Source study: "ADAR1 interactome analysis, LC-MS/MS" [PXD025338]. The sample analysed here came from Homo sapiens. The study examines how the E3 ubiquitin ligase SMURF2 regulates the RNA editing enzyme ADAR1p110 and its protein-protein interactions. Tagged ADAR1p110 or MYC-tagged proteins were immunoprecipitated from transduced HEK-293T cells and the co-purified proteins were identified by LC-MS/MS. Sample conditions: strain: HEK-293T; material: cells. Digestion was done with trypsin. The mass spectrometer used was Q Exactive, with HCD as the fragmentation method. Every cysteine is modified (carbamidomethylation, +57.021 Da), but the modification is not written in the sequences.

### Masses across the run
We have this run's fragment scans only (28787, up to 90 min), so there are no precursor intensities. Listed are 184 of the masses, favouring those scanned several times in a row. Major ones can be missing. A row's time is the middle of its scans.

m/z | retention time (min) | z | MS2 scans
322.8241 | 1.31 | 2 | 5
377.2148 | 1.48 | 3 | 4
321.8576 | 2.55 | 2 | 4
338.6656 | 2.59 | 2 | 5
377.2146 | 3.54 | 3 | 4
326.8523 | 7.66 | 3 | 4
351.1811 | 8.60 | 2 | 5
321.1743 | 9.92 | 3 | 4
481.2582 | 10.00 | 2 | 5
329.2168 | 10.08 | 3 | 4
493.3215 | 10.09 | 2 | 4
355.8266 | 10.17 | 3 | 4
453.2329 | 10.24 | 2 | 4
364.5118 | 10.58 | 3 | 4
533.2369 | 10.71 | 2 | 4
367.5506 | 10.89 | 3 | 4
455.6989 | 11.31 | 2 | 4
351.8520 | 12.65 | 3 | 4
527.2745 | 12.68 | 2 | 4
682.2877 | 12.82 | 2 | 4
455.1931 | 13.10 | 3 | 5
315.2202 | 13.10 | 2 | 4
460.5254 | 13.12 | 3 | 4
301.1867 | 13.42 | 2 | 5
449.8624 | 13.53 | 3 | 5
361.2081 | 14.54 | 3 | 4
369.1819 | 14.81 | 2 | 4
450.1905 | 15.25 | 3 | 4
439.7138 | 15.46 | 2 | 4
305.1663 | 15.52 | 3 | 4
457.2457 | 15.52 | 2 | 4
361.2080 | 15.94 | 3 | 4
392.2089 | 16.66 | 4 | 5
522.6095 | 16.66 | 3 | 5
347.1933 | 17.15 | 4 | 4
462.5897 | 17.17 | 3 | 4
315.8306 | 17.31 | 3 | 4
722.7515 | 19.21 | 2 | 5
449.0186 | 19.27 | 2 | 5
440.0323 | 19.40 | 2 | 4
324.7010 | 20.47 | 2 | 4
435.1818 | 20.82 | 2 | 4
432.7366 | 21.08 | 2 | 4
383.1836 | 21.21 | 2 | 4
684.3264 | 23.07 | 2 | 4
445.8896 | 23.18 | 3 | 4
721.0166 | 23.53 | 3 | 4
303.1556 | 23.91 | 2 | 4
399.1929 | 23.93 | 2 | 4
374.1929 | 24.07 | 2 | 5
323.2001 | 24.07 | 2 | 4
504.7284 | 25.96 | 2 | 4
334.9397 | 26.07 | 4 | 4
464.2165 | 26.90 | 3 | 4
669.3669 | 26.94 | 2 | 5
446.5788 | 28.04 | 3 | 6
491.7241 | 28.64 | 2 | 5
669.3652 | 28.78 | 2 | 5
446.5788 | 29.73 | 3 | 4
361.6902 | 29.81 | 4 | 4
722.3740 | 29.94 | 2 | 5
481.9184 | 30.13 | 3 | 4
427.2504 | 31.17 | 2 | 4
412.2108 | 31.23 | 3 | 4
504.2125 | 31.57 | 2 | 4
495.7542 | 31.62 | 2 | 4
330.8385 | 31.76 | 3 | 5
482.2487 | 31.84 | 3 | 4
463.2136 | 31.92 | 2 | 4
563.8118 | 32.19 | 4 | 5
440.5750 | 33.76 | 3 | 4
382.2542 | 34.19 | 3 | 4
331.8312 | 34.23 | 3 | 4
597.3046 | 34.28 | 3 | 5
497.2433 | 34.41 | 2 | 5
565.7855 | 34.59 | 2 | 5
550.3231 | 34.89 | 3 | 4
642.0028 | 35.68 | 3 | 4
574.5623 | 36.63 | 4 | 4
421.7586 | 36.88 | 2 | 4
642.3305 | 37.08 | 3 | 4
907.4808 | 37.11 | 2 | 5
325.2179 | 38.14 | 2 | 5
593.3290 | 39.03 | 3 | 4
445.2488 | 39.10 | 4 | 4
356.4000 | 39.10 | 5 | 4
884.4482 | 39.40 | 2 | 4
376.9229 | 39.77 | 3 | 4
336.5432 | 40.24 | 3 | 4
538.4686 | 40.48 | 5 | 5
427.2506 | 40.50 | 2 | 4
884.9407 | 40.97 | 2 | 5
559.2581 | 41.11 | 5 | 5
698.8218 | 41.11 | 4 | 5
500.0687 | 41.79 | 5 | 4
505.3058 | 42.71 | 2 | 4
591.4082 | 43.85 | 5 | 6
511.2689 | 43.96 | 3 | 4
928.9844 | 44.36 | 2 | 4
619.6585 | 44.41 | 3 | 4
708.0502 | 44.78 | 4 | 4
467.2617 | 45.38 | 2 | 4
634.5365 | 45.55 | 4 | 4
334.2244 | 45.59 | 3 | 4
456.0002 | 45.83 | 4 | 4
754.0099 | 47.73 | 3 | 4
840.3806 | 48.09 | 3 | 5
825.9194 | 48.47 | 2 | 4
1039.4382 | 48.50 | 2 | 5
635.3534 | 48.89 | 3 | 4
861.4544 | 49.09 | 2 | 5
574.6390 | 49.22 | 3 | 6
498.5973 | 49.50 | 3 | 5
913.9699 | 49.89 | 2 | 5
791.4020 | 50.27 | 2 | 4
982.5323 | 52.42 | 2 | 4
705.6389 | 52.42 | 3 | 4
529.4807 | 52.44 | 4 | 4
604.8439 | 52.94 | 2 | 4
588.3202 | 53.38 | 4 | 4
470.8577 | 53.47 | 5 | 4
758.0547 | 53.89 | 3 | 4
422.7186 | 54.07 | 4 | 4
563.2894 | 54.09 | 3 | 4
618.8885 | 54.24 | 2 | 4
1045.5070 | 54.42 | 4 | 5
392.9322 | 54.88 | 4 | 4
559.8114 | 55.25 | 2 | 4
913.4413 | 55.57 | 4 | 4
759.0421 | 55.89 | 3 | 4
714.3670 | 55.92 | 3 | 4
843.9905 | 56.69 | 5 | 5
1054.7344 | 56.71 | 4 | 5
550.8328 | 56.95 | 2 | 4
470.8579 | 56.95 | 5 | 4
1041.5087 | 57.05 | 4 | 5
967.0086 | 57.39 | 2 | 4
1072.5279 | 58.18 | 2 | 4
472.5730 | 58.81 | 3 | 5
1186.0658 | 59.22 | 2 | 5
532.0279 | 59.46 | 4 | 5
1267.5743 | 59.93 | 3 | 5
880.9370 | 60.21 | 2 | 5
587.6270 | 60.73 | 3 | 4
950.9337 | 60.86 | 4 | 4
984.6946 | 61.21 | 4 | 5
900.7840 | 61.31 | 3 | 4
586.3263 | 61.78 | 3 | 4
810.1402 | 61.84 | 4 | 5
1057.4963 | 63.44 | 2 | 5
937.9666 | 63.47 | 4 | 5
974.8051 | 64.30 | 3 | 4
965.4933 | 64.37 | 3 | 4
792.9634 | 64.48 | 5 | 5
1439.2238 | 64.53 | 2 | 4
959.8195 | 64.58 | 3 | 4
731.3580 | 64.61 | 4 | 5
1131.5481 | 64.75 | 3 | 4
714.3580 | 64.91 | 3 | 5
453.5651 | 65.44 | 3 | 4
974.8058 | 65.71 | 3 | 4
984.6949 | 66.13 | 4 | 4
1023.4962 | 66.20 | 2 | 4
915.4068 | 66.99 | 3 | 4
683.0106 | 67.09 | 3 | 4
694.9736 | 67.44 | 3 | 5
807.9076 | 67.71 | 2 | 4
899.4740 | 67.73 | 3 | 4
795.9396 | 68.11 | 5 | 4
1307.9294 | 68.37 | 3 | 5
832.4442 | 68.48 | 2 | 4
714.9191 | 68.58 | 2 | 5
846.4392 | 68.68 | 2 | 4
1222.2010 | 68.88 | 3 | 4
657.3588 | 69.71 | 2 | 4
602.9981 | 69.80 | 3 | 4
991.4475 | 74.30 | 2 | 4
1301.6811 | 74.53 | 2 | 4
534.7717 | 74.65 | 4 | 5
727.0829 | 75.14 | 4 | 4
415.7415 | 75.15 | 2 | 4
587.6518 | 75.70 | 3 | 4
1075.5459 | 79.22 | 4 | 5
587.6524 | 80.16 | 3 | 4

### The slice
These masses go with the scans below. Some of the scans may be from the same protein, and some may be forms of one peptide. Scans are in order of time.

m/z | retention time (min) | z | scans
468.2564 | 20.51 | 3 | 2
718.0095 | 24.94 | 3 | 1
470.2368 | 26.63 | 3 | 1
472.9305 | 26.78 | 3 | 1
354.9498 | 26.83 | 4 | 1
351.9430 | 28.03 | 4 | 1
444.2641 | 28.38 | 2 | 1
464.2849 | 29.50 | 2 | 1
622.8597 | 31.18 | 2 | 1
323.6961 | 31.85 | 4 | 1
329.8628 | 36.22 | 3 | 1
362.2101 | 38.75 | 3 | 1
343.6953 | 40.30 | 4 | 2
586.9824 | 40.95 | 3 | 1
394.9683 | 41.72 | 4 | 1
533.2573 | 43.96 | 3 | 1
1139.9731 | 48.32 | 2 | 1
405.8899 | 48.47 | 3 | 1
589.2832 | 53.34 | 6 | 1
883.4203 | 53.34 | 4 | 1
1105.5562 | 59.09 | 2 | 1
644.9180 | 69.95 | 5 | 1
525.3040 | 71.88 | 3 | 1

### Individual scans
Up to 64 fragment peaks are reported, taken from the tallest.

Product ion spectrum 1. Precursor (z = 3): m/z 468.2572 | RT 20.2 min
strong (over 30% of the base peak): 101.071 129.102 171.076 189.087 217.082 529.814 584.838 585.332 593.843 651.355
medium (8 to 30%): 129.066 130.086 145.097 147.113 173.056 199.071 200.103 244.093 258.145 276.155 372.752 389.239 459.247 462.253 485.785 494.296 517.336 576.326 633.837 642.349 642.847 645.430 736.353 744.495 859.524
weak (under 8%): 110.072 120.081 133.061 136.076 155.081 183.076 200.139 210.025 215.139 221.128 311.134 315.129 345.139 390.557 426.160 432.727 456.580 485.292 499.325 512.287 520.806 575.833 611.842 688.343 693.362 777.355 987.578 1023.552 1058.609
Labelled peaks: 147.11 [y1+ +K], 276.16 [y2+ +E], 389.24 [y3+ +I], 517.34 [y4+ +K], 645.43 [y5+ +K], 744.50 [y6+ +V], 372.75 [y6++], 859.52 [y7+ +D], 987.58 [y8+ +Q], 494.30 [y8++], 529.81 [y9++ +A], 593.84 [y10++ +Q], 651.36 [y11++ +D], 217.08 [b2+ +TD], 345.14 [b3+ +Q], 129.10 [y1-H2O+], 130.09 [y1-NH3+], 258.15 [y2-H2O+], 499.33 [y4-H2O+], 485.29 [y8-H2O++], 485.79 [y8-NH3++], 520.81 [y9-H2O++], 584.84 [y10-H2O++], 585.33 [y10-NH3++], 642.35 [y11-H2O++], 642.85 [y11-NH3++], 199.07 [b2-H2O+], 189.09 [a2+], 462.25 [precursor-H2O+++], 200.10 [internal QA], 244.09 [internal DQ], 315.13 [internal DQA], 101.07 [Imm-Q]
Top candidate: TDQAQDVKKIEK [near certain]
From: Signal recognition particle 9 kDa protein (SRP9, P49458)

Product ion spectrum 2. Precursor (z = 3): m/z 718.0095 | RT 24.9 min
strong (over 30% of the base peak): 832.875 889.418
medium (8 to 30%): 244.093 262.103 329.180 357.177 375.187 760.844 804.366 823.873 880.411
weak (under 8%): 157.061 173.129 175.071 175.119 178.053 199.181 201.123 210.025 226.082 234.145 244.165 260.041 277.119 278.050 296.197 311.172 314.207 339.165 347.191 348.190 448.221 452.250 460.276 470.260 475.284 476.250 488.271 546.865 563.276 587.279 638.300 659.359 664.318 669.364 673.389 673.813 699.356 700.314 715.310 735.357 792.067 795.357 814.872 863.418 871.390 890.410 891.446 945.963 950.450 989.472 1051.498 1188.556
Labelled peaks: 234.15 [y2+ +SK], 348.19 [y3+ +N], 476.25 [y5+ +GA], 563.28 [y6+ +S], 664.32 [y7+ +T], 735.36 [y8+ +A], 863.42 [y9+ +Q], 950.45 [y10+ +S], 1051.50 [y11+ +T], 1188.56 [y12+ +H], 638.30 [y13++ +S], 673.81 [y14++ +A], 760.84 [y16++ +SS], 804.37 [y17++ +S], 832.88 [y18++ +G], 889.42 [y19++ +I], 945.96 [y20++ +I], 989.47 [y21++ +S], 175.07 [b2+ +SS], 262.10 [b3+ +S], 375.19 [b4+ +I], 488.27 [b5+ +I], 795.36 [y17-H2O++], 823.87 [y18-H2O++], 880.41 [y19-H2O++], 157.06 [b2-H2O+], 244.09 [b3-H2O+], 357.18 [b4-H2O+], 470.26 [b5-H2O+], 347.19 [a4+], 460.28 [a5+], 173.13 [internal SI-CO], 201.12 [internal SI], 296.20 [internal SII-H2O], 314.21 [internal SII]
Top candidate: SSSIIGSSSASHTSQATSGANSK [near certain]
From: RecQ-like DNA helicase BLM (BLM, P54132)

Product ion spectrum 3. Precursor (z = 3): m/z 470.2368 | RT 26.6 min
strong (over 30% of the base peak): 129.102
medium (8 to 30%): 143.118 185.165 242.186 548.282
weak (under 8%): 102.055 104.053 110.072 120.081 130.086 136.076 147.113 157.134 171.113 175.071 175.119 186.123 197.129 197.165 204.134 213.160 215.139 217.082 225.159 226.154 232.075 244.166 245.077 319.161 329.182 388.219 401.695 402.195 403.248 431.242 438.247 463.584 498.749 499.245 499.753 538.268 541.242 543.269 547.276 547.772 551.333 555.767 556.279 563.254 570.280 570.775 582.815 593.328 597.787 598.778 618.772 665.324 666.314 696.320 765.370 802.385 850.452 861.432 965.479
Labelled peaks: 147.11 [y1+ +K], 244.17 [y2+ +P], 438.25 [y4+ +GH], 551.33 [y5+ +L], 850.45 [y10+], 965.48 [y11+ +D], 563.25 [y12++ +C], 598.78 [y13++ +A], 213.16 [b2+ +VI], 129.10 [y1-H2O+], 130.09 [y1-NH3+], 226.15 [y2-H2O+], 541.24 [b5-H2O+], 185.17 [a2+], 110.07 [Imm-H]
Top candidate: VIACDGGGGALGHPK [near certain]
From: NADH dehydrogenase [ubiquinone] iron-sulfur protein 6, mitochondrial (NDUFS6, O75380)

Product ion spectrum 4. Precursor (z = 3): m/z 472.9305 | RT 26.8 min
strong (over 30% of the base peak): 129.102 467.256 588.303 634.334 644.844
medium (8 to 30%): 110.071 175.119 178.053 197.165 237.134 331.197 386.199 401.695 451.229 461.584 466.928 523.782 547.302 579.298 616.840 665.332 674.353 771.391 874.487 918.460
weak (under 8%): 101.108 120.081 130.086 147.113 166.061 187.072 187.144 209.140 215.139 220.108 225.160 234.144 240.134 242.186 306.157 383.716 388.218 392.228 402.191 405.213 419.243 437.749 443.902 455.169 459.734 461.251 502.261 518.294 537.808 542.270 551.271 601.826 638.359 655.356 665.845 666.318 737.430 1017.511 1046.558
Labelled peaks: 175.12 [y1+ +R], 306.16 [y2+ +M], 419.24 [y3+ +L], 547.30 [y4+ +Q], 634.33 [y5+ +S], 771.39 [y6+ +H], 386.20 [y6++], 918.46 [y7+ +F], 459.73 [y7++], 1046.56 [y8+ +K], 523.78 [y8++], 588.30 [y9++ +E], 644.84 [y10++ +I], 242.19 [b2+ +KI], 392.23 [b6++], 579.30 [y9-H2O++], 225.16 [b2-NH3+], 383.72 [b6-NH3++], 101.11 [a1+], 466.93 [precursor-H2O+++], 467.26 [precursor-NH3+++], 405.21 [internal EKF], 518.29 [internal IEKF], 542.27 [internal EKFH], 110.07 [Imm-H], 120.08 [Imm-F]
Top candidate: KIEKFHSQLMR [near certain]
From: Signal recognition particle 9 kDa protein (SRP9, P49458)

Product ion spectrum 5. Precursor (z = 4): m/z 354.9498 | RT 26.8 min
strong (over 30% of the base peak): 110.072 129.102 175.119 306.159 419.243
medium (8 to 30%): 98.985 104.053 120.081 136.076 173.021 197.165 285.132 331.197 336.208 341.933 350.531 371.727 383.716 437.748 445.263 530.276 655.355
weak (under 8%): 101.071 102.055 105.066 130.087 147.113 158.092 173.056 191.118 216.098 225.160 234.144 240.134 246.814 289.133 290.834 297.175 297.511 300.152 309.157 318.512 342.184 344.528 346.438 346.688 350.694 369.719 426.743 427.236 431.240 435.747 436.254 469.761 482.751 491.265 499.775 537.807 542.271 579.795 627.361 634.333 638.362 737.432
Same neutral mass as scan 4, at another charge and at about the same time. Recurring here: that scan's y1+, y2+, y3+ and y5+.
Labelled peaks: 175.12 [y1+ +R], 306.16 [y2+ +M], 419.24 [y3+ +L], 634.33 [y5+ +SQ], 435.75 [b7++], 290.83 [b7+++], 499.78 [b8++ +Q], 158.09 [y1-NH3+], 289.13 [y2-NH3+], 530.28 [y4-NH3+], 309.16 [y5-NH3++], 579.80 [y9-NH3++], 225.16 [b2-NH3+], 383.72 [b6-NH3++], 426.74 [b7-H2O++], 427.24 [b7-NH3++], 491.27 [b8-NH3++], 350.69 [precursor-NH3++++], 216.10 [internal SQ], 285.13 [internal FH], 542.27 [internal EKFH], 101.07 [Imm-Q], 102.06 [Imm-E], 104.05 [Imm-M], 110.07 [Imm-H], 120.08 [Imm-F]
Top candidate: KIEKFHSQLMR [near certain]
From: Signal recognition particle 9 kDa protein (SRP9, P49458)

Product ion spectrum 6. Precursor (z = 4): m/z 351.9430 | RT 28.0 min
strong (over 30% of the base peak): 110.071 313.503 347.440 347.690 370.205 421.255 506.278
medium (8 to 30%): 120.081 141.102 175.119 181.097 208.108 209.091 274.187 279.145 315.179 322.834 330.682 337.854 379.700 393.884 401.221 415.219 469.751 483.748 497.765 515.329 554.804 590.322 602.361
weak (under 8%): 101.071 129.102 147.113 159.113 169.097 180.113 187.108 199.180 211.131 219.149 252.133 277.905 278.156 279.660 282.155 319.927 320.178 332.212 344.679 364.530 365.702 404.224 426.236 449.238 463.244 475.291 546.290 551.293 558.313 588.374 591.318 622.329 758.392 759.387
Labelled peaks: 175.12 [y1+ +R], 274.19 [y2+ +V], 421.26 [y3+ +F], 211.13 [y3++], 558.31 [y4+ +H], 279.66 [y4++], 315.18 [y5++ +A], 758.39 [y6+ +E], 379.70 [y6++], 506.28 [y8++ +PR], 337.85 [y8+++], 554.80 [y9++ +P], 370.21 [y9+++], 277.91 [y9++++], 590.32 [y10++ +A], 393.88 [y10+++], 426.24 [y11+++ +P], 319.93 [y11++++], 404.22 [y3-NH3+], 449.24 [y7-NH3++], 497.77 [y8-NH3++], 546.29 [y9-NH3++], 208.11 [b2-H2O+], 209.09 [b2-NH3+], 279.15 [b3-H2O+], 415.22 [b8-H2O++], 483.75 [b9-H2O++], 101.07 [a1+], 347.44 [precursor-H2O++++], 141.10 [internal PA-CO], 169.10 [internal PA], 551.29 [internal PPREA], 110.07 [Imm-H], 120.08 [Imm-F], 278.16 [y9++++ iso1], 320.18 [y11++++ iso1], 347.69 [precursor-H2O++++ iso1]
Top candidate: QPAPPREAHFVR [near certain]
From: Large ribosomal subunit protein eL21 (RPL21, P46778)

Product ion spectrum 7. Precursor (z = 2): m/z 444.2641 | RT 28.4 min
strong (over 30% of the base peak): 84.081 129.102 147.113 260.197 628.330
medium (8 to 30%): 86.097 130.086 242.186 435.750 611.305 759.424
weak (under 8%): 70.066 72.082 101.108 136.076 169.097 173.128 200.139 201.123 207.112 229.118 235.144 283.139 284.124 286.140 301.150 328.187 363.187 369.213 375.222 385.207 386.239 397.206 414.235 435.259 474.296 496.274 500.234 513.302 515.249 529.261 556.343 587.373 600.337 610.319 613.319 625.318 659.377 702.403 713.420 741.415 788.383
Labelled peaks: 147.11 [y1+ +K], 260.20 [y2+ +I], 375.22 [y3+ +D], 474.30 [y4+ +V], 587.37 [y5+ +I], 702.40 [y6+ +D], 759.42 [y7+ +G], 301.15 [b3+ +KGD], 414.24 [b4+ +I], 513.30 [b5+ +V], 628.33 [b6+ +D], 741.42 [b7+ +I], 129.10 [y1-H2O+], 130.09 [y1-NH3+], 242.19 [y2-H2O+], 169.10 [b2-NH3+], 283.14 [b3-H2O+], 284.12 [b3-NH3+], 397.21 [b4-NH3+], 496.27 [b5-NH3+], 610.32 [b6-H2O+], 611.31 [b6-NH3+], 101.11 [a1+], 386.24 [a4+], 600.34 [a6+], 713.42 [a7+], 435.26 [precursor-H2O++], 435.75 [precursor-NH3++], 201.12 [internal DI-CO], 229.12 [internal DI], 286.14 [internal GDI], 328.19 [internal DIV], 385.21 [internal GDIV], 72.08 [Imm-V], 84.08 [Imm-K-NH3], 86.10 [Imm-L/I]
Top candidate: KGDIVDIK [near certain]
From: Large ribosomal subunit protein eL21 (RPL21, P46778)

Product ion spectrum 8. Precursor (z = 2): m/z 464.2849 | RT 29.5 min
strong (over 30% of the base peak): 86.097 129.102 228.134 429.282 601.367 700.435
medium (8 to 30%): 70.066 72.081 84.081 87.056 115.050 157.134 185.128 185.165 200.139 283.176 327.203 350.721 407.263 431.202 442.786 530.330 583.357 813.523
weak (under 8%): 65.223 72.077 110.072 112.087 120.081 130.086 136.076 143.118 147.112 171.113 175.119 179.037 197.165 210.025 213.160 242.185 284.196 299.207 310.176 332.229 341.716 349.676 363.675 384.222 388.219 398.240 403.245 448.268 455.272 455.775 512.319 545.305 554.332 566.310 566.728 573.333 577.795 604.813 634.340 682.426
Labelled peaks: none made
Top candidate: unassigned

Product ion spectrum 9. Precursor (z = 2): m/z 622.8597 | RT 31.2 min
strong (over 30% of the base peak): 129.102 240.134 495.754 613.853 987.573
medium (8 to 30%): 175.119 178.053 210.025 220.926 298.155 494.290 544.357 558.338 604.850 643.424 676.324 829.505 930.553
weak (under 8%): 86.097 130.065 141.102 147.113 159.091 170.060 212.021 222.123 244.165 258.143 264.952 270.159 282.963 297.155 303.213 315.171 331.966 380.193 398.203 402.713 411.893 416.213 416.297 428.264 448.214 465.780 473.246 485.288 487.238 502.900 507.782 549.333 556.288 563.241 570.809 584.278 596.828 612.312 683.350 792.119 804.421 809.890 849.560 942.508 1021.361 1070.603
Labelled peaks: 175.12 [y1+ +R], 303.21 [y2+ +K], 416.30 [y3+ +L], 544.36 [y4+ +Q], 643.42 [y5+ +V], 829.51 [y6+ +W], 930.55 [y7+ +T], 465.78 [y7++], 987.57 [y8+ +G], 494.29 [y8++], 558.34 [y9++ +K], 258.14 [b2+ +EK], 416.21 [b4+ +GT], 942.51 [b8+], 1070.60 [b9+ +K], 485.29 [y8-H2O++], 549.33 [y9-H2O++], 240.13 [b2-H2O+], 297.16 [b3-H2O+], 398.20 [b4-H2O+], 584.28 [b5-H2O+], 683.35 [b6-H2O+], 613.85 [precursor-H2O++], 86.10 [Imm-L/I], 159.09 [Imm-W]
Top candidate: EKGTWVQLKR [near certain]
From: Large ribosomal subunit protein eL21 (RPL21, P46778)

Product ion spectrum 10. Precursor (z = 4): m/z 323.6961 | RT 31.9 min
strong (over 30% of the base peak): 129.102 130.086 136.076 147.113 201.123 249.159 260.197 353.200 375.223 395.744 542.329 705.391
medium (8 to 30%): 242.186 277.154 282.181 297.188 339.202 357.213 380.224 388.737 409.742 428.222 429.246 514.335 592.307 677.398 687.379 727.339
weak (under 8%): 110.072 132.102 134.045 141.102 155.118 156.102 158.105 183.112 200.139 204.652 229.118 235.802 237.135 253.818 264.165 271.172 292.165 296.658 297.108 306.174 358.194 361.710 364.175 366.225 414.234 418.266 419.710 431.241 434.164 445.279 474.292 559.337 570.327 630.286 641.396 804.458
Against scan 7, the neutral mass is about 404.24 Da heavier. The peaks in common include that scan's y1+, y2+, y3+ and y4+. Moved by the same mass: scan 7's b3+ to 705.39 (b6+ here).
Labelled peaks: 147.11 [y1+ +K], 260.20 [y2+ +I], 375.22 [y3+ +D], 474.29 [y4+ +V], 277.15 [b2+ +IY], 705.39 [b6+], 353.20 [b6++], 235.80 [b6+++], 409.74 [b7++ +I], 129.10 [y1-H2O+], 130.09 [y1-NH3+], 242.19 [y2-H2O+], 357.21 [y3-H2O+], 358.19 [y3-NH3+], 687.38 [b6-H2O+], 249.16 [a2+], 677.40 [a6+], 201.12 [internal DI-CO], 229.12 [internal DI], 292.17 [internal YK], 414.23 [internal KGDI], 429.25 [internal KKGD], 136.08 [Imm-Y]
Top candidate: IYKKGDIVDIK [near certain]
From: Large ribosomal subunit protein eL21 (RPL21, P46778)

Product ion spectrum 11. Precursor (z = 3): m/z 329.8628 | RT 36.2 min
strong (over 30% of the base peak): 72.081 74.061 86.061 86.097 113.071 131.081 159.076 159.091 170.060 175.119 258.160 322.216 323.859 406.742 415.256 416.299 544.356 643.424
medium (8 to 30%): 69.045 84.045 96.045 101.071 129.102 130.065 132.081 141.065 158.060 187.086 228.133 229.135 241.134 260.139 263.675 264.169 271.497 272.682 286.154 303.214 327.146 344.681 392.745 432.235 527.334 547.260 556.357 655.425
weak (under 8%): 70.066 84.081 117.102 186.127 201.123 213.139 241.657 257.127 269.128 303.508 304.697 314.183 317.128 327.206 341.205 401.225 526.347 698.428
Relative to scan 9, the neutral mass is about 257.14 Da lighter. Recurring here: that scan's y1+, y2+, y3+, y4+ and y5+. Shifted by that mass: scan 9's b4+ to 159.08 (b2+ here).
Labelled peaks: 175.12 [y1+ +R], 303.21 [y2+ +K], 416.30 [y3+ +L], 544.36 [y4+ +Q], 272.68 [y4++], 643.42 [y5+ +V], 322.22 [y5++], 415.26 [y6++ +W], 159.08 [b2+ +GT], 526.35 [y4-H2O+], 527.33 [y4-NH3+], 264.17 [y4-NH3++], 406.74 [y6-NH3++], 141.07 [b2-H2O+], 327.15 [b3-H2O+], 131.08 [a2+], 323.86 [precursor-H2O+++], 228.13 [internal VQ], 258.16 [internal WV-CO], 286.15 [internal WV], 72.08 [Imm-V], 74.06 [Imm-T], 84.05 [Imm-Q-NH3], 84.08 [Imm-K-NH3], 86.10 [Imm-L/I], 101.07 [Imm-Q], 159.09 [Imm-W]
Top candidate: GTWVQLKR [near certain]
From: Large ribosomal subunit protein eL21 (RPL21, P46778)

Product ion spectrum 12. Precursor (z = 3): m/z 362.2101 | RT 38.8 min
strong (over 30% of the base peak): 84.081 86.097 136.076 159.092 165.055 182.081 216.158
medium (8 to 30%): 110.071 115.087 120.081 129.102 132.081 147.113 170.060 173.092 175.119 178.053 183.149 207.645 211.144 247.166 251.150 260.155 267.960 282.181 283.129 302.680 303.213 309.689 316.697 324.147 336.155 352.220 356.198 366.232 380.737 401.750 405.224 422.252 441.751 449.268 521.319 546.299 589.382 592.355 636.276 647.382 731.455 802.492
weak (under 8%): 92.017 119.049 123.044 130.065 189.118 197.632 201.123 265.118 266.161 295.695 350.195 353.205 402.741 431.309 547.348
Labelled peaks: 182.08 [y1+ +Y], 283.13 [y2+ +T], 266.16 [b2+ +KH], 422.25 [b4+ +GV], 521.32 [b5+ +V], 309.69 [b6++ +P], 731.46 [b7+ +L], 366.23 [b7++], 802.49 [b8+ +A], 401.75 [b8++], 265.12 [y2-H2O+], 336.16 [y3-H2O+], 405.22 [b4-NH3+], 282.18 [internal PLA], 84.08 [Imm-K-NH3], 86.10 [Imm-L/I], 110.07 [Imm-H], 136.08 [Imm-Y]
Top candidate: KHGVVPLATY [near certain]
From: Large ribosomal subunit protein eL21 (RPL21, P46778)

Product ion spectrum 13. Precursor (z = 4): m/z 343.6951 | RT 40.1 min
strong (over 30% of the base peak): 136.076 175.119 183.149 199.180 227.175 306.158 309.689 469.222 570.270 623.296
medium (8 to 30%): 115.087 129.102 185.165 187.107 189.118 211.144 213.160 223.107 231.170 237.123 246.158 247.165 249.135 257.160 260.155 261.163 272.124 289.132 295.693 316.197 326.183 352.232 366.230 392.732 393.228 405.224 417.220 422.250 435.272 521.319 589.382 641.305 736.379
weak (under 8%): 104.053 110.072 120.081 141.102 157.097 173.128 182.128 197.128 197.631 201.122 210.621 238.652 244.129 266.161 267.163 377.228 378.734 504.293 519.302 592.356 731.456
Relative to scan 12, the neutral mass is about 287.14 Da heavier. Shared peaks include scan 12's b2+, b4+, b5+, b6++, b7+ and b7++. Moved by the same mass: that scan's y1+ to 469.22 (y3+ here), y2+ to 570.27 (y4+ here).
Labelled peaks: 175.12 [y1+ +R], 306.16 [y2+ +M], 469.22 [y3+ +Y], 570.27 [y4+ +T], 641.31 [y5+ +A], 266.16 [b2+ +KH], 422.25 [b4+ +GV], 521.32 [b5+ +V], 261.16 [b5++], 309.69 [b6++ +P], 731.46 [b7+ +L], 366.23 [b7++], 289.13 [y2-NH3+], 623.30 [y5-H2O+], 736.38 [y6-H2O+], 417.22 [y7-H2O++], 249.14 [b2-NH3+], 405.22 [b4-NH3+], 504.29 [b5-NH3+], 129.10 [internal GV-CO], 157.10 [internal GV], 183.15 [internal PL-CO], 197.13 [internal VP], 211.14 [internal PL], 104.05 [Imm-M], 110.07 [Imm-H], 136.08 [Imm-Y]
Top candidate: KHGVVPLATYMR [near certain]
From: Large ribosomal subunit protein eL21 (RPL21, P46778)

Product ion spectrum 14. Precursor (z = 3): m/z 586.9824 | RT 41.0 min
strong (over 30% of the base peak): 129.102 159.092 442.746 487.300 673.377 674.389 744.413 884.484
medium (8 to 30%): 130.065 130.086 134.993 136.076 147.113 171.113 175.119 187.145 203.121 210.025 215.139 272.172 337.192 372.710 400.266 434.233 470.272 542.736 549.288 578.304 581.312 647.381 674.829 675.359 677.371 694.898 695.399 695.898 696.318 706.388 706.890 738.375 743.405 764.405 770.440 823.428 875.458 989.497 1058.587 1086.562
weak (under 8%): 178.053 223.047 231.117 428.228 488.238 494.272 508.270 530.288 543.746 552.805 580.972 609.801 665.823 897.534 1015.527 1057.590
Labelled peaks: 175.12 [y1+ +R], 272.17 [y2+ +P], 400.27 [y3+ +K], 487.30 [y4+ +S], 673.38 [y5+ +W], 337.19 [y5++], 744.41 [y6+ +A], 372.71 [y6++], 875.46 [y7+ +M], 989.50 [y8+ +N], 609.80 [y10++ +TQ], 738.38 [y12++ +KE], 823.43 [y14++ +GL], 549.29 [y14+++], 171.11 [b2+ +LG], 770.44 [b7+], 884.48 [b8+ +N], 442.75 [b8++], 1015.53 [b9+ +M], 508.27 [b9++], 1086.56 [b10+ +A], 470.27 [y4-NH3+], 665.82 [y11-NH3++], 434.23 [b8-NH3++], 580.97 [precursor-H2O+++], 581.31 [precursor-NH3+++], 159.09 [Imm-W]
Top candidate: LGLKETQNMAWSKPR [near certain]
From: Mitochondrial import inner membrane translocase subunit Tim23 (TIMM23, O14925)

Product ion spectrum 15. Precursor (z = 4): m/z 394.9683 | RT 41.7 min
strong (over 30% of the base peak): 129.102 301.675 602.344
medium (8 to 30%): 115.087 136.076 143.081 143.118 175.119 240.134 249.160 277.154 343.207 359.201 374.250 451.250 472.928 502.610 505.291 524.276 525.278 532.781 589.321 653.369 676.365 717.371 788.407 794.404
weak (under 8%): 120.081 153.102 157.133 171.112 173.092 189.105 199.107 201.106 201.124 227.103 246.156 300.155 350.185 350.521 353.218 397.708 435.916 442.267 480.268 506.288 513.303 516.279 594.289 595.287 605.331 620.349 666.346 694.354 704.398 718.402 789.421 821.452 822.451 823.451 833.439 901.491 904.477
Labelled peaks: 175.12 [y1+ +R], 246.16 [y2+ +A], 374.25 [y3+ +K], 505.29 [y4+ +M], 602.34 [y5+ +P], 301.68 [y5++], 717.37 [y6+ +D], 788.41 [y7+ +A], 901.49 [y8+ +L], 451.25 [y8++], 532.78 [y9++ +Y], 589.32 [y10++ +L], 653.37 [y11++ +K], 435.92 [y11+++], 502.61 [y13+++ +AE], 143.08 [b2+ +AA], 513.30 [b5+ +EKL], 676.37 [b6+ +Y], 350.19 [y6-H2O++], 115.09 [a2+], 249.16 [internal LY-CO], 277.15 [internal LY], 300.16 [internal LAD], 442.27 [internal AEKL], 136.08 [Imm-Y]
Top candidate: AAEKLYLADPMKAR [near certain]
From: Signal recognition particle 9 kDa protein (SRP9, P49458)

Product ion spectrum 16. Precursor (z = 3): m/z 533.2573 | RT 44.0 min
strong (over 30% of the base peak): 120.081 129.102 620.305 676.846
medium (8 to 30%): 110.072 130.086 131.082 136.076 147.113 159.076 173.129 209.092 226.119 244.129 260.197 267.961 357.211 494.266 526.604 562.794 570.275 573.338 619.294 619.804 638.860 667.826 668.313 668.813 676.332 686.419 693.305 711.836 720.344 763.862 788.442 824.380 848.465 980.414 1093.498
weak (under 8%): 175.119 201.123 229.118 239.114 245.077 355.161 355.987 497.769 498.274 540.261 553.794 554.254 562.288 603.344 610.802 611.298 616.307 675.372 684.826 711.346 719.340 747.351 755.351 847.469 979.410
Labelled peaks: 616.31 [y5+], 684.83 [y11++], 720.34 [y12++ +A], 763.86 [y13++ +S], 159.08 [b2+ +AS], 540.26 [b10++], 711.35 [y12-H2O++], 711.84 [y12-NH3++], 755.35 [y13-NH3++], 131.08 [a2+], 110.07 [Imm-H]
Top candidate: ASAGECLRHPWLNS [very likely]
From: SRSF protein kinase 2 (SRPK2, P78362)

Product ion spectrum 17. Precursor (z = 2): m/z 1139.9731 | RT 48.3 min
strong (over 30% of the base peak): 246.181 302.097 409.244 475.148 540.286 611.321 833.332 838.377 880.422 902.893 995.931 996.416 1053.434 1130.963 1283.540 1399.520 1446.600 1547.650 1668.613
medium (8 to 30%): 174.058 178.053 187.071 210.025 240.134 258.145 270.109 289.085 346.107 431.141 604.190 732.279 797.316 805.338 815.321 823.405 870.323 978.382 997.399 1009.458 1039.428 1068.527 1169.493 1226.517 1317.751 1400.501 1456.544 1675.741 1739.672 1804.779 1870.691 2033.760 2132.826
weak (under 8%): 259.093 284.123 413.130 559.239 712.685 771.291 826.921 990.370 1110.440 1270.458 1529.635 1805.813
Labelled peaks: 246.18 [y2+ +VK], 409.24 [y3+ +Y], 540.29 [y4+ +M], 611.32 [y5+ +A], 823.41 [y7+ +PD], 880.42 [y8+ +G], 1009.46 [y9+ +E], 1169.49 [y10+ +C], 1226.52 [y11+ +G], 1283.54 [y12+ +G], 1446.60 [y13+ +Y], 1547.65 [y14+ +T], 1675.74 [y15+ +K], 838.38 [y15++], 1804.78 [y16+ +E], 902.89 [y16++], 995.93 [y18++ +GE], 174.06 [b1+ +(ac)-M], 289.09 [b2+ +D], 346.11 [b3+ +G], 475.15 [b4+ +E], 604.19 [b5+ +E], 732.28 [b6+ +K], 833.33 [b7+ +T], 1110.44 [b10+ +YGG], 1270.46 [b11+ +C], 1399.52 [b12+ +E], 1456.54 [b13+ +G], 1668.61 [b15+ +PD], 870.32 [b16++ +A], 1870.69 [b17+ +M], 2033.76 [b18+ +Y], 2132.83 [b19+ +V], 1529.64 [y14-H2O+], 815.32 [b7-H2O+], 978.38 [b8-H2O+], 805.34 [a7+], 1130.96 [precursor-H2O++], 187.07 [internal GE], 240.13 [internal EK-H2O], 258.15 [internal EK], 259.09 [internal EE], 270.11 [internal GPD], 284.12 [internal EGP], 302.10 [internal DGE], 431.14 [internal DGEE]
Top candidate: (ac)-MDGEEKTYGGCEGPDAMYVK [near certain]
From: Elongin-C (ELOC, Q15369)

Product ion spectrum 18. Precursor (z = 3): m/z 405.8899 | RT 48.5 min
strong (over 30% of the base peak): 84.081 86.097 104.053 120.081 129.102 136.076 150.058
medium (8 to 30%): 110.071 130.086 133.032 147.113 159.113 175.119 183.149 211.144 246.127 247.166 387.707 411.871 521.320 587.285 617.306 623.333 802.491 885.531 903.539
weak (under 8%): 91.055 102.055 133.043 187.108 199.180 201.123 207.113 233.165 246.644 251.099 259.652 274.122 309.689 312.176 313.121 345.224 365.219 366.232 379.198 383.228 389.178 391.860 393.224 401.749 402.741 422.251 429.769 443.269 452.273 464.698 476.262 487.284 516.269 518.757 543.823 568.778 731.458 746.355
Relative to scan 12, this peptide measures about 131.04 Da heavier. Shared peaks include that scan's b4+, b5+, b6++, b7+, b7++, b8+ and b8++. Shifted by that mass: scan 12's y1+ to 313.12 (y2+ here).
Labelled peaks: 150.06 [y1+ +M], 313.12 [y2+ +Y], 422.25 [b4+], 521.32 [b5+ +V], 309.69 [b6++ +P], 731.46 [b7+ +L], 366.23 [b7++], 802.49 [b8+ +A], 401.75 [b8++], 903.54 [b9+ +T], 452.27 [b9++], 885.53 [b9-H2O+], 443.27 [b9-H2O++], 183.15 [internal PL-CO], 211.14 [internal PL], 383.23 [internal PLAT], 393.22 [internal HGVV], 84.08 [Imm-K-NH3], 86.10 [Imm-L/I], 104.05 [Imm-M], 110.07 [Imm-H], 136.08 [Imm-Y]
Top candidate: KHGVVPLATYM [near certain]
From: Large ribosomal subunit protein eL21 (RPL21, P46778)

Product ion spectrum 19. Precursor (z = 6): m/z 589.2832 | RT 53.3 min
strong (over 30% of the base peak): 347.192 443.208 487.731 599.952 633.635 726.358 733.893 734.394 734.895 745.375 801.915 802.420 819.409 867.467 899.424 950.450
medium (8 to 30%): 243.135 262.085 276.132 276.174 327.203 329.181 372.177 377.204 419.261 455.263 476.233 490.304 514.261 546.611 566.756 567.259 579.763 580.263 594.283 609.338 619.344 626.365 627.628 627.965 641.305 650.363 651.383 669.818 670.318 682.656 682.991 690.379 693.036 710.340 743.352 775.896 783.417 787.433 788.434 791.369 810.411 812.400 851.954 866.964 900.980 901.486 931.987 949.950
Labelled peaks: 377.20 [y3+ +TEK], 514.26 [y4+ +H], 669.82 [y11++], 726.36 [y12++ +L], 775.90 [y13++ +V], 819.41 [y14++ +S], 546.61 [y14+++], 899.42 [y15++ +C], 599.95 [y15+++], 949.95 [y16++ +T], 633.64 [y16+++], 682.66 [y17+++ +F], 327.20 [b3+ +LNV], 455.26 [b4+ +Q], 626.37 [b5+ +K(carb)], 743.35 [b13++], 609.34 [b5-NH3+], 810.41 [b7-NH3+], 670.32 [y11++ iso1], 682.99 [y17+++ iso1], 950.45 [y16++ iso1]
Top candidate: LNVQK(carb)SNWEAGNTFTCSVLHEGLHNHHTEK [toss-up]

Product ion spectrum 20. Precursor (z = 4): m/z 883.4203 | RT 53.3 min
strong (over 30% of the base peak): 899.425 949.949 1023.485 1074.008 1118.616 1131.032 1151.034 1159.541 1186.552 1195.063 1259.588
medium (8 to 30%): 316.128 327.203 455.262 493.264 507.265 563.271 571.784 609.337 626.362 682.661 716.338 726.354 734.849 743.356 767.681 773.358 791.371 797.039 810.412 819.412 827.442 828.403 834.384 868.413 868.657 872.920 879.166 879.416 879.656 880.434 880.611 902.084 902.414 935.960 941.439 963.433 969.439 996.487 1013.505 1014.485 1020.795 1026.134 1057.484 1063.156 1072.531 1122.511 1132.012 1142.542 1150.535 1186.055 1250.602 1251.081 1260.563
Labelled peaks: 902.41 [y7+], 1072.53 [y9+ +GL], 726.35 [y12++ +LHE], 819.41 [y14++ +SV], 899.43 [y15++ +C], 949.95 [y16++ +T], 1023.49 [y17++ +F], 682.66 [y17+++], 1074.01 [y18++ +T], 716.34 [y18+++], 1131.03 [y19++ +N], 1159.54 [y20++ +G], 773.36 [y20+++], 1195.06 [y21++ +A], 797.04 [y21+++], 1259.59 [y22++ +E], 902.08 [y23+++ +W], 1026.13 [y26+++ +K(carb)SN], 327.20 [b3+ +LNV], 455.26 [b4+ +Q], 626.36 [b5+ +K(carb)], 827.44 [b7+ +SN], 1013.51 [b8+ +W], 507.27 [b8++], 1142.54 [b9+ +E], 571.78 [b9++], 743.36 [b13++], 941.44 [y16-NH3++], 1014.49 [y17-H2O++], 1122.51 [y19-NH3++], 1150.54 [y20-H2O++], 1151.03 [y20-NH3++], 1186.06 [y21-H2O++], 1186.55 [y21-NH3++], 1251.08 [y22-NH3++], 609.34 [b5-NH3+], 810.41 [b7-NH3+], 996.49 [b8-NH3+], 563.27 [b9-NH3++], 734.85 [b13-NH3++], 879.17 [precursor-NH3++++], 316.13 [internal WE], 879.42 [precursor-NH3++++ iso1]
Top candidate: LNVQK(carb)SNWEAGNTFTCSVLHEGLHNHHTEK [very likely]

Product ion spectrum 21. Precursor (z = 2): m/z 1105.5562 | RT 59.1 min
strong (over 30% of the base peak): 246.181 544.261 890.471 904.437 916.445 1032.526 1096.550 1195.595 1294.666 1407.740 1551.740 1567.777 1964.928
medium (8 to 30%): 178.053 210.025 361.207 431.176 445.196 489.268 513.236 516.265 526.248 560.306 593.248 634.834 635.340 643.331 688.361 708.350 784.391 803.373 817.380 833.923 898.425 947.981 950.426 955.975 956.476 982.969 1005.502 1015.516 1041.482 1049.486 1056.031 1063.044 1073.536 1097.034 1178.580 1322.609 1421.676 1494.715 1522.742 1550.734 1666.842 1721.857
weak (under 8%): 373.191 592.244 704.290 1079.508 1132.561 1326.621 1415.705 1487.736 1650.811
Labelled peaks: 246.18 [y2+ +VK], 361.21 [y3+ +D], 489.27 [y4+ +Q], 560.31 [y5+ +A], 688.36 [y6+ +Q], 904.44 [y8+ +TD], 1032.53 [y9+ +K], 1195.60 [y10+ +Y], 1294.67 [y11+ +V], 1567.78 [y13+ +CL], 784.39 [y13++], 1666.84 [y14+ +V], 833.92 [y14++], 890.47 [y15++ +L], 947.98 [y16++ +D], 1005.50 [y17++ +D], 1056.03 [y18++ +T], 431.18 [b4+], 544.26 [b5+ +L], 643.33 [b6+ +V], 803.37 [b7+ +C], 916.45 [b8+ +L], 1015.52 [b9+ +V], 1178.58 [b10+ +Y], 1407.74 [b12+ +KT], 1522.74 [b13+ +D], 1650.81 [b14+ +Q], 1721.86 [b15+ +A], 1964.93 [b17+ +QD], 982.97 [b17++], 1550.73 [y13-NH3+], 526.25 [b5-H2O+], 898.43 [b8-H2O+], 516.27 [a5+], 1096.55 [precursor-H2O++], 1097.03 [precursor-NH3++], 373.19 [internal LVC], 445.20 [internal TDDL]
Top candidate: VTDDLVCLVYKTDQAQDVK [near certain]
From: Signal recognition particle 9 kDa protein (SRP9, P49458)

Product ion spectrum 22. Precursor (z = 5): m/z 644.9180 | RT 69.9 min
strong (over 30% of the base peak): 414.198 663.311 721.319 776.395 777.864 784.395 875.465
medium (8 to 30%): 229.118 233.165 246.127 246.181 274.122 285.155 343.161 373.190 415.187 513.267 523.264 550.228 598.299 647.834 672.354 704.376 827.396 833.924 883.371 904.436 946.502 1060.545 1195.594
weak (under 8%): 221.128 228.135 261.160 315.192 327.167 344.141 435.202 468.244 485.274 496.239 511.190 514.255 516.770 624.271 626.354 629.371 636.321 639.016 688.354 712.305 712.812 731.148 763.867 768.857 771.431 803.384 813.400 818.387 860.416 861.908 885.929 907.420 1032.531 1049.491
Compared with scan 21, the neutral mass is about 1010.46 Da heavier. Shared peaks include scan 21's y2+, y6+, y8+, y9+, y10+, y13++ and y14++.
Labelled peaks: 246.18 [y2+ +VK], 688.35 [y6+], 803.38 [y7+ +D], 904.44 [y8+ +T], 1032.53 [y9+ +K], 516.77 [y9++], 1195.59 [y10+ +Y], 598.30 [y10++], 647.83 [y11++ +V], 704.38 [y12++ +L], 784.40 [y13++ +C], 523.26 [y13+++], 833.92 [y14++ +V], 511.19 [b5+], 624.27 [b6+ +L], 883.37 [b8+ +CV], 721.32 [b13++], 777.86 [b14++ +L], 827.40 [b15++ +V], 907.42 [b16++ +C], 712.81 [b13-NH3++], 768.86 [b14-H2O++], 818.39 [b15-H2O++], 285.16 [internal GNL], 373.19 [internal LCV]
Top candidate: HSDGNLCVKVTDDLVCLVYKTDQAQDVK [near certain]
From: Signal recognition particle 9 kDa protein (SRP9, P49458)
Probably mixed in: DINAVLIDMER [z=2] - 229.12 [b2+], 343.16 [b3+], 414.20 [b4+], 435.20 [y3+], 513.27 [b5+], 550.23 [y4+], 626.35 [b6+], 663.31 [y5+], 776.40 [y6+], 875.47 [y7+], 946.50 [y8+], 1060.55 [y9+]

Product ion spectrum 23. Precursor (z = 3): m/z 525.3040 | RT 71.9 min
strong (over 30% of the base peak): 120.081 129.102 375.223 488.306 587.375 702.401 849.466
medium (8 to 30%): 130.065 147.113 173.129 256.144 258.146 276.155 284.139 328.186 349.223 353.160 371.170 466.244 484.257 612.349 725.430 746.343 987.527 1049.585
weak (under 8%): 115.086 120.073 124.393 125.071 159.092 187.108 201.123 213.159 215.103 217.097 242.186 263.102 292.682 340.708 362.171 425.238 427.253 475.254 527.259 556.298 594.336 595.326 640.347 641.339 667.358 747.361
Labelled peaks: 147.11 [y1+ +K], 276.16 [y2+ +E], 375.22 [y3+ +V], 488.31 [y4+ +L], 587.38 [y5+ +V], 702.40 [y6+ +D], 849.47 [y7+ +F], 425.24 [y7++], 1049.59 [y9+ +SL], 242.19 [b2+ +LK], 612.35 [b5+ +PWS], 725.43 [b6+ +L], 987.53 [b8+ +FD], 129.10 [y1-H2O+], 258.15 [y2-H2O+], 594.34 [b5-H2O+], 595.33 [b5-NH3+], 173.13 [internal SL-CO], 187.11 [internal DV-CO], 201.12 [internal SL], 213.16 [internal VL], 215.10 [internal DV], 256.14 [internal PW-CO], 263.10 [internal FD], 284.14 [internal PW], 328.19 [internal DVL], 353.16 [internal PWS-H2O], 362.17 [internal FDV], 371.17 [internal PWS], 427.25 [internal DVLV], 475.25 [internal LFDV], 484.26 [internal PWSL], 120.08 [Imm-F], 159.09 [Imm-W]
Top candidate: LKPWSLFDVLVEK [near certain]
From: SRSF protein kinase 2 (SRPK2, P78362)

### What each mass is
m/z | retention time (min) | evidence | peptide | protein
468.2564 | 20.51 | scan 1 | TDQAQDVKKIEK | SRP9
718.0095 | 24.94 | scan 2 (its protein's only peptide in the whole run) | SSSIIGSSSASHTSQATSGANSK | BLM (rests on one peptide)
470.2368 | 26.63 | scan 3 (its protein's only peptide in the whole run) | VIACDGGGGALGHPK | NDUFS6 (rests on one peptide)
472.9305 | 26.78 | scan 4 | KIEKFHSQLMR | SRP9
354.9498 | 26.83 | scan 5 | KIEKFHSQLMR | SRP9
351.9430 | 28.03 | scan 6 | QPAPPREAHFVR | RPL21
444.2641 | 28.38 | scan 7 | KGDIVDIK | RPL21
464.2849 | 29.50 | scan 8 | unknown | -
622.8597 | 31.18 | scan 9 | EKGTWVQLKR | RPL21
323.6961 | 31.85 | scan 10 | IYKKGDIVDIK | RPL21
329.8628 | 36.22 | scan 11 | GTWVQLKR | RPL21
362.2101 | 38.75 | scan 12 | KHGVVPLATY | RPL21
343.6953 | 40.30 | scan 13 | KHGVVPLATYMR | RPL21
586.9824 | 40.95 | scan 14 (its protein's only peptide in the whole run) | LGLKETQNMAWSKPR | TIMM23 (rests on one peptide)
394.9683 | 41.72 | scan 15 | AAEKLYLADPMKAR | SRP9
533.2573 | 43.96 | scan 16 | ASAGECLRHPWLNS | SRPK2
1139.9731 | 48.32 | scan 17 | (ac)-MDGEEKTYGGCEGPDAMYVK | ELOC
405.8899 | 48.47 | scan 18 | KHGVVPLATYM | RPL21
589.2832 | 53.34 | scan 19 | LNVQK(carb)SNWEAGNTFTCSVLHEGLHNHHTEK (only a guess) | -
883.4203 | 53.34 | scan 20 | LNVQK(carb)SNWEAGNTFTCSVLHEGLHNHHTEK | -
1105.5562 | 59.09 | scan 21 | VTDDLVCLVYKTDQAQDVK | SRP9
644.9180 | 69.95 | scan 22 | HSDGNLCVKVTDDLVCLVYKTDQAQDVK | SRP9
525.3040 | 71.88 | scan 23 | LKPWSLFDVLVEK | SRPK2

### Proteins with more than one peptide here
- Scans 1, 4, 5, 15, 21 and 22: 5 peptides of Signal recognition particle 9 kDa protein (SRP9, P49458). These scans cover residues 13-26 and 33-71 of its 86 residues.
- Scans 6, 7, 9, 10, 11, 12, 13 and 18: 8 peptides of Large ribosomal subunit protein eL21 (RPL21, P46778). These scans cover residues 21-43 and 121-142 of its 160 residues.
- Scans 16 and 23: 2 peptides of SRSF protein kinase 2 (SRPK2, P78362). These scans cover residues 636-648 and 675-688 of its 688 residues.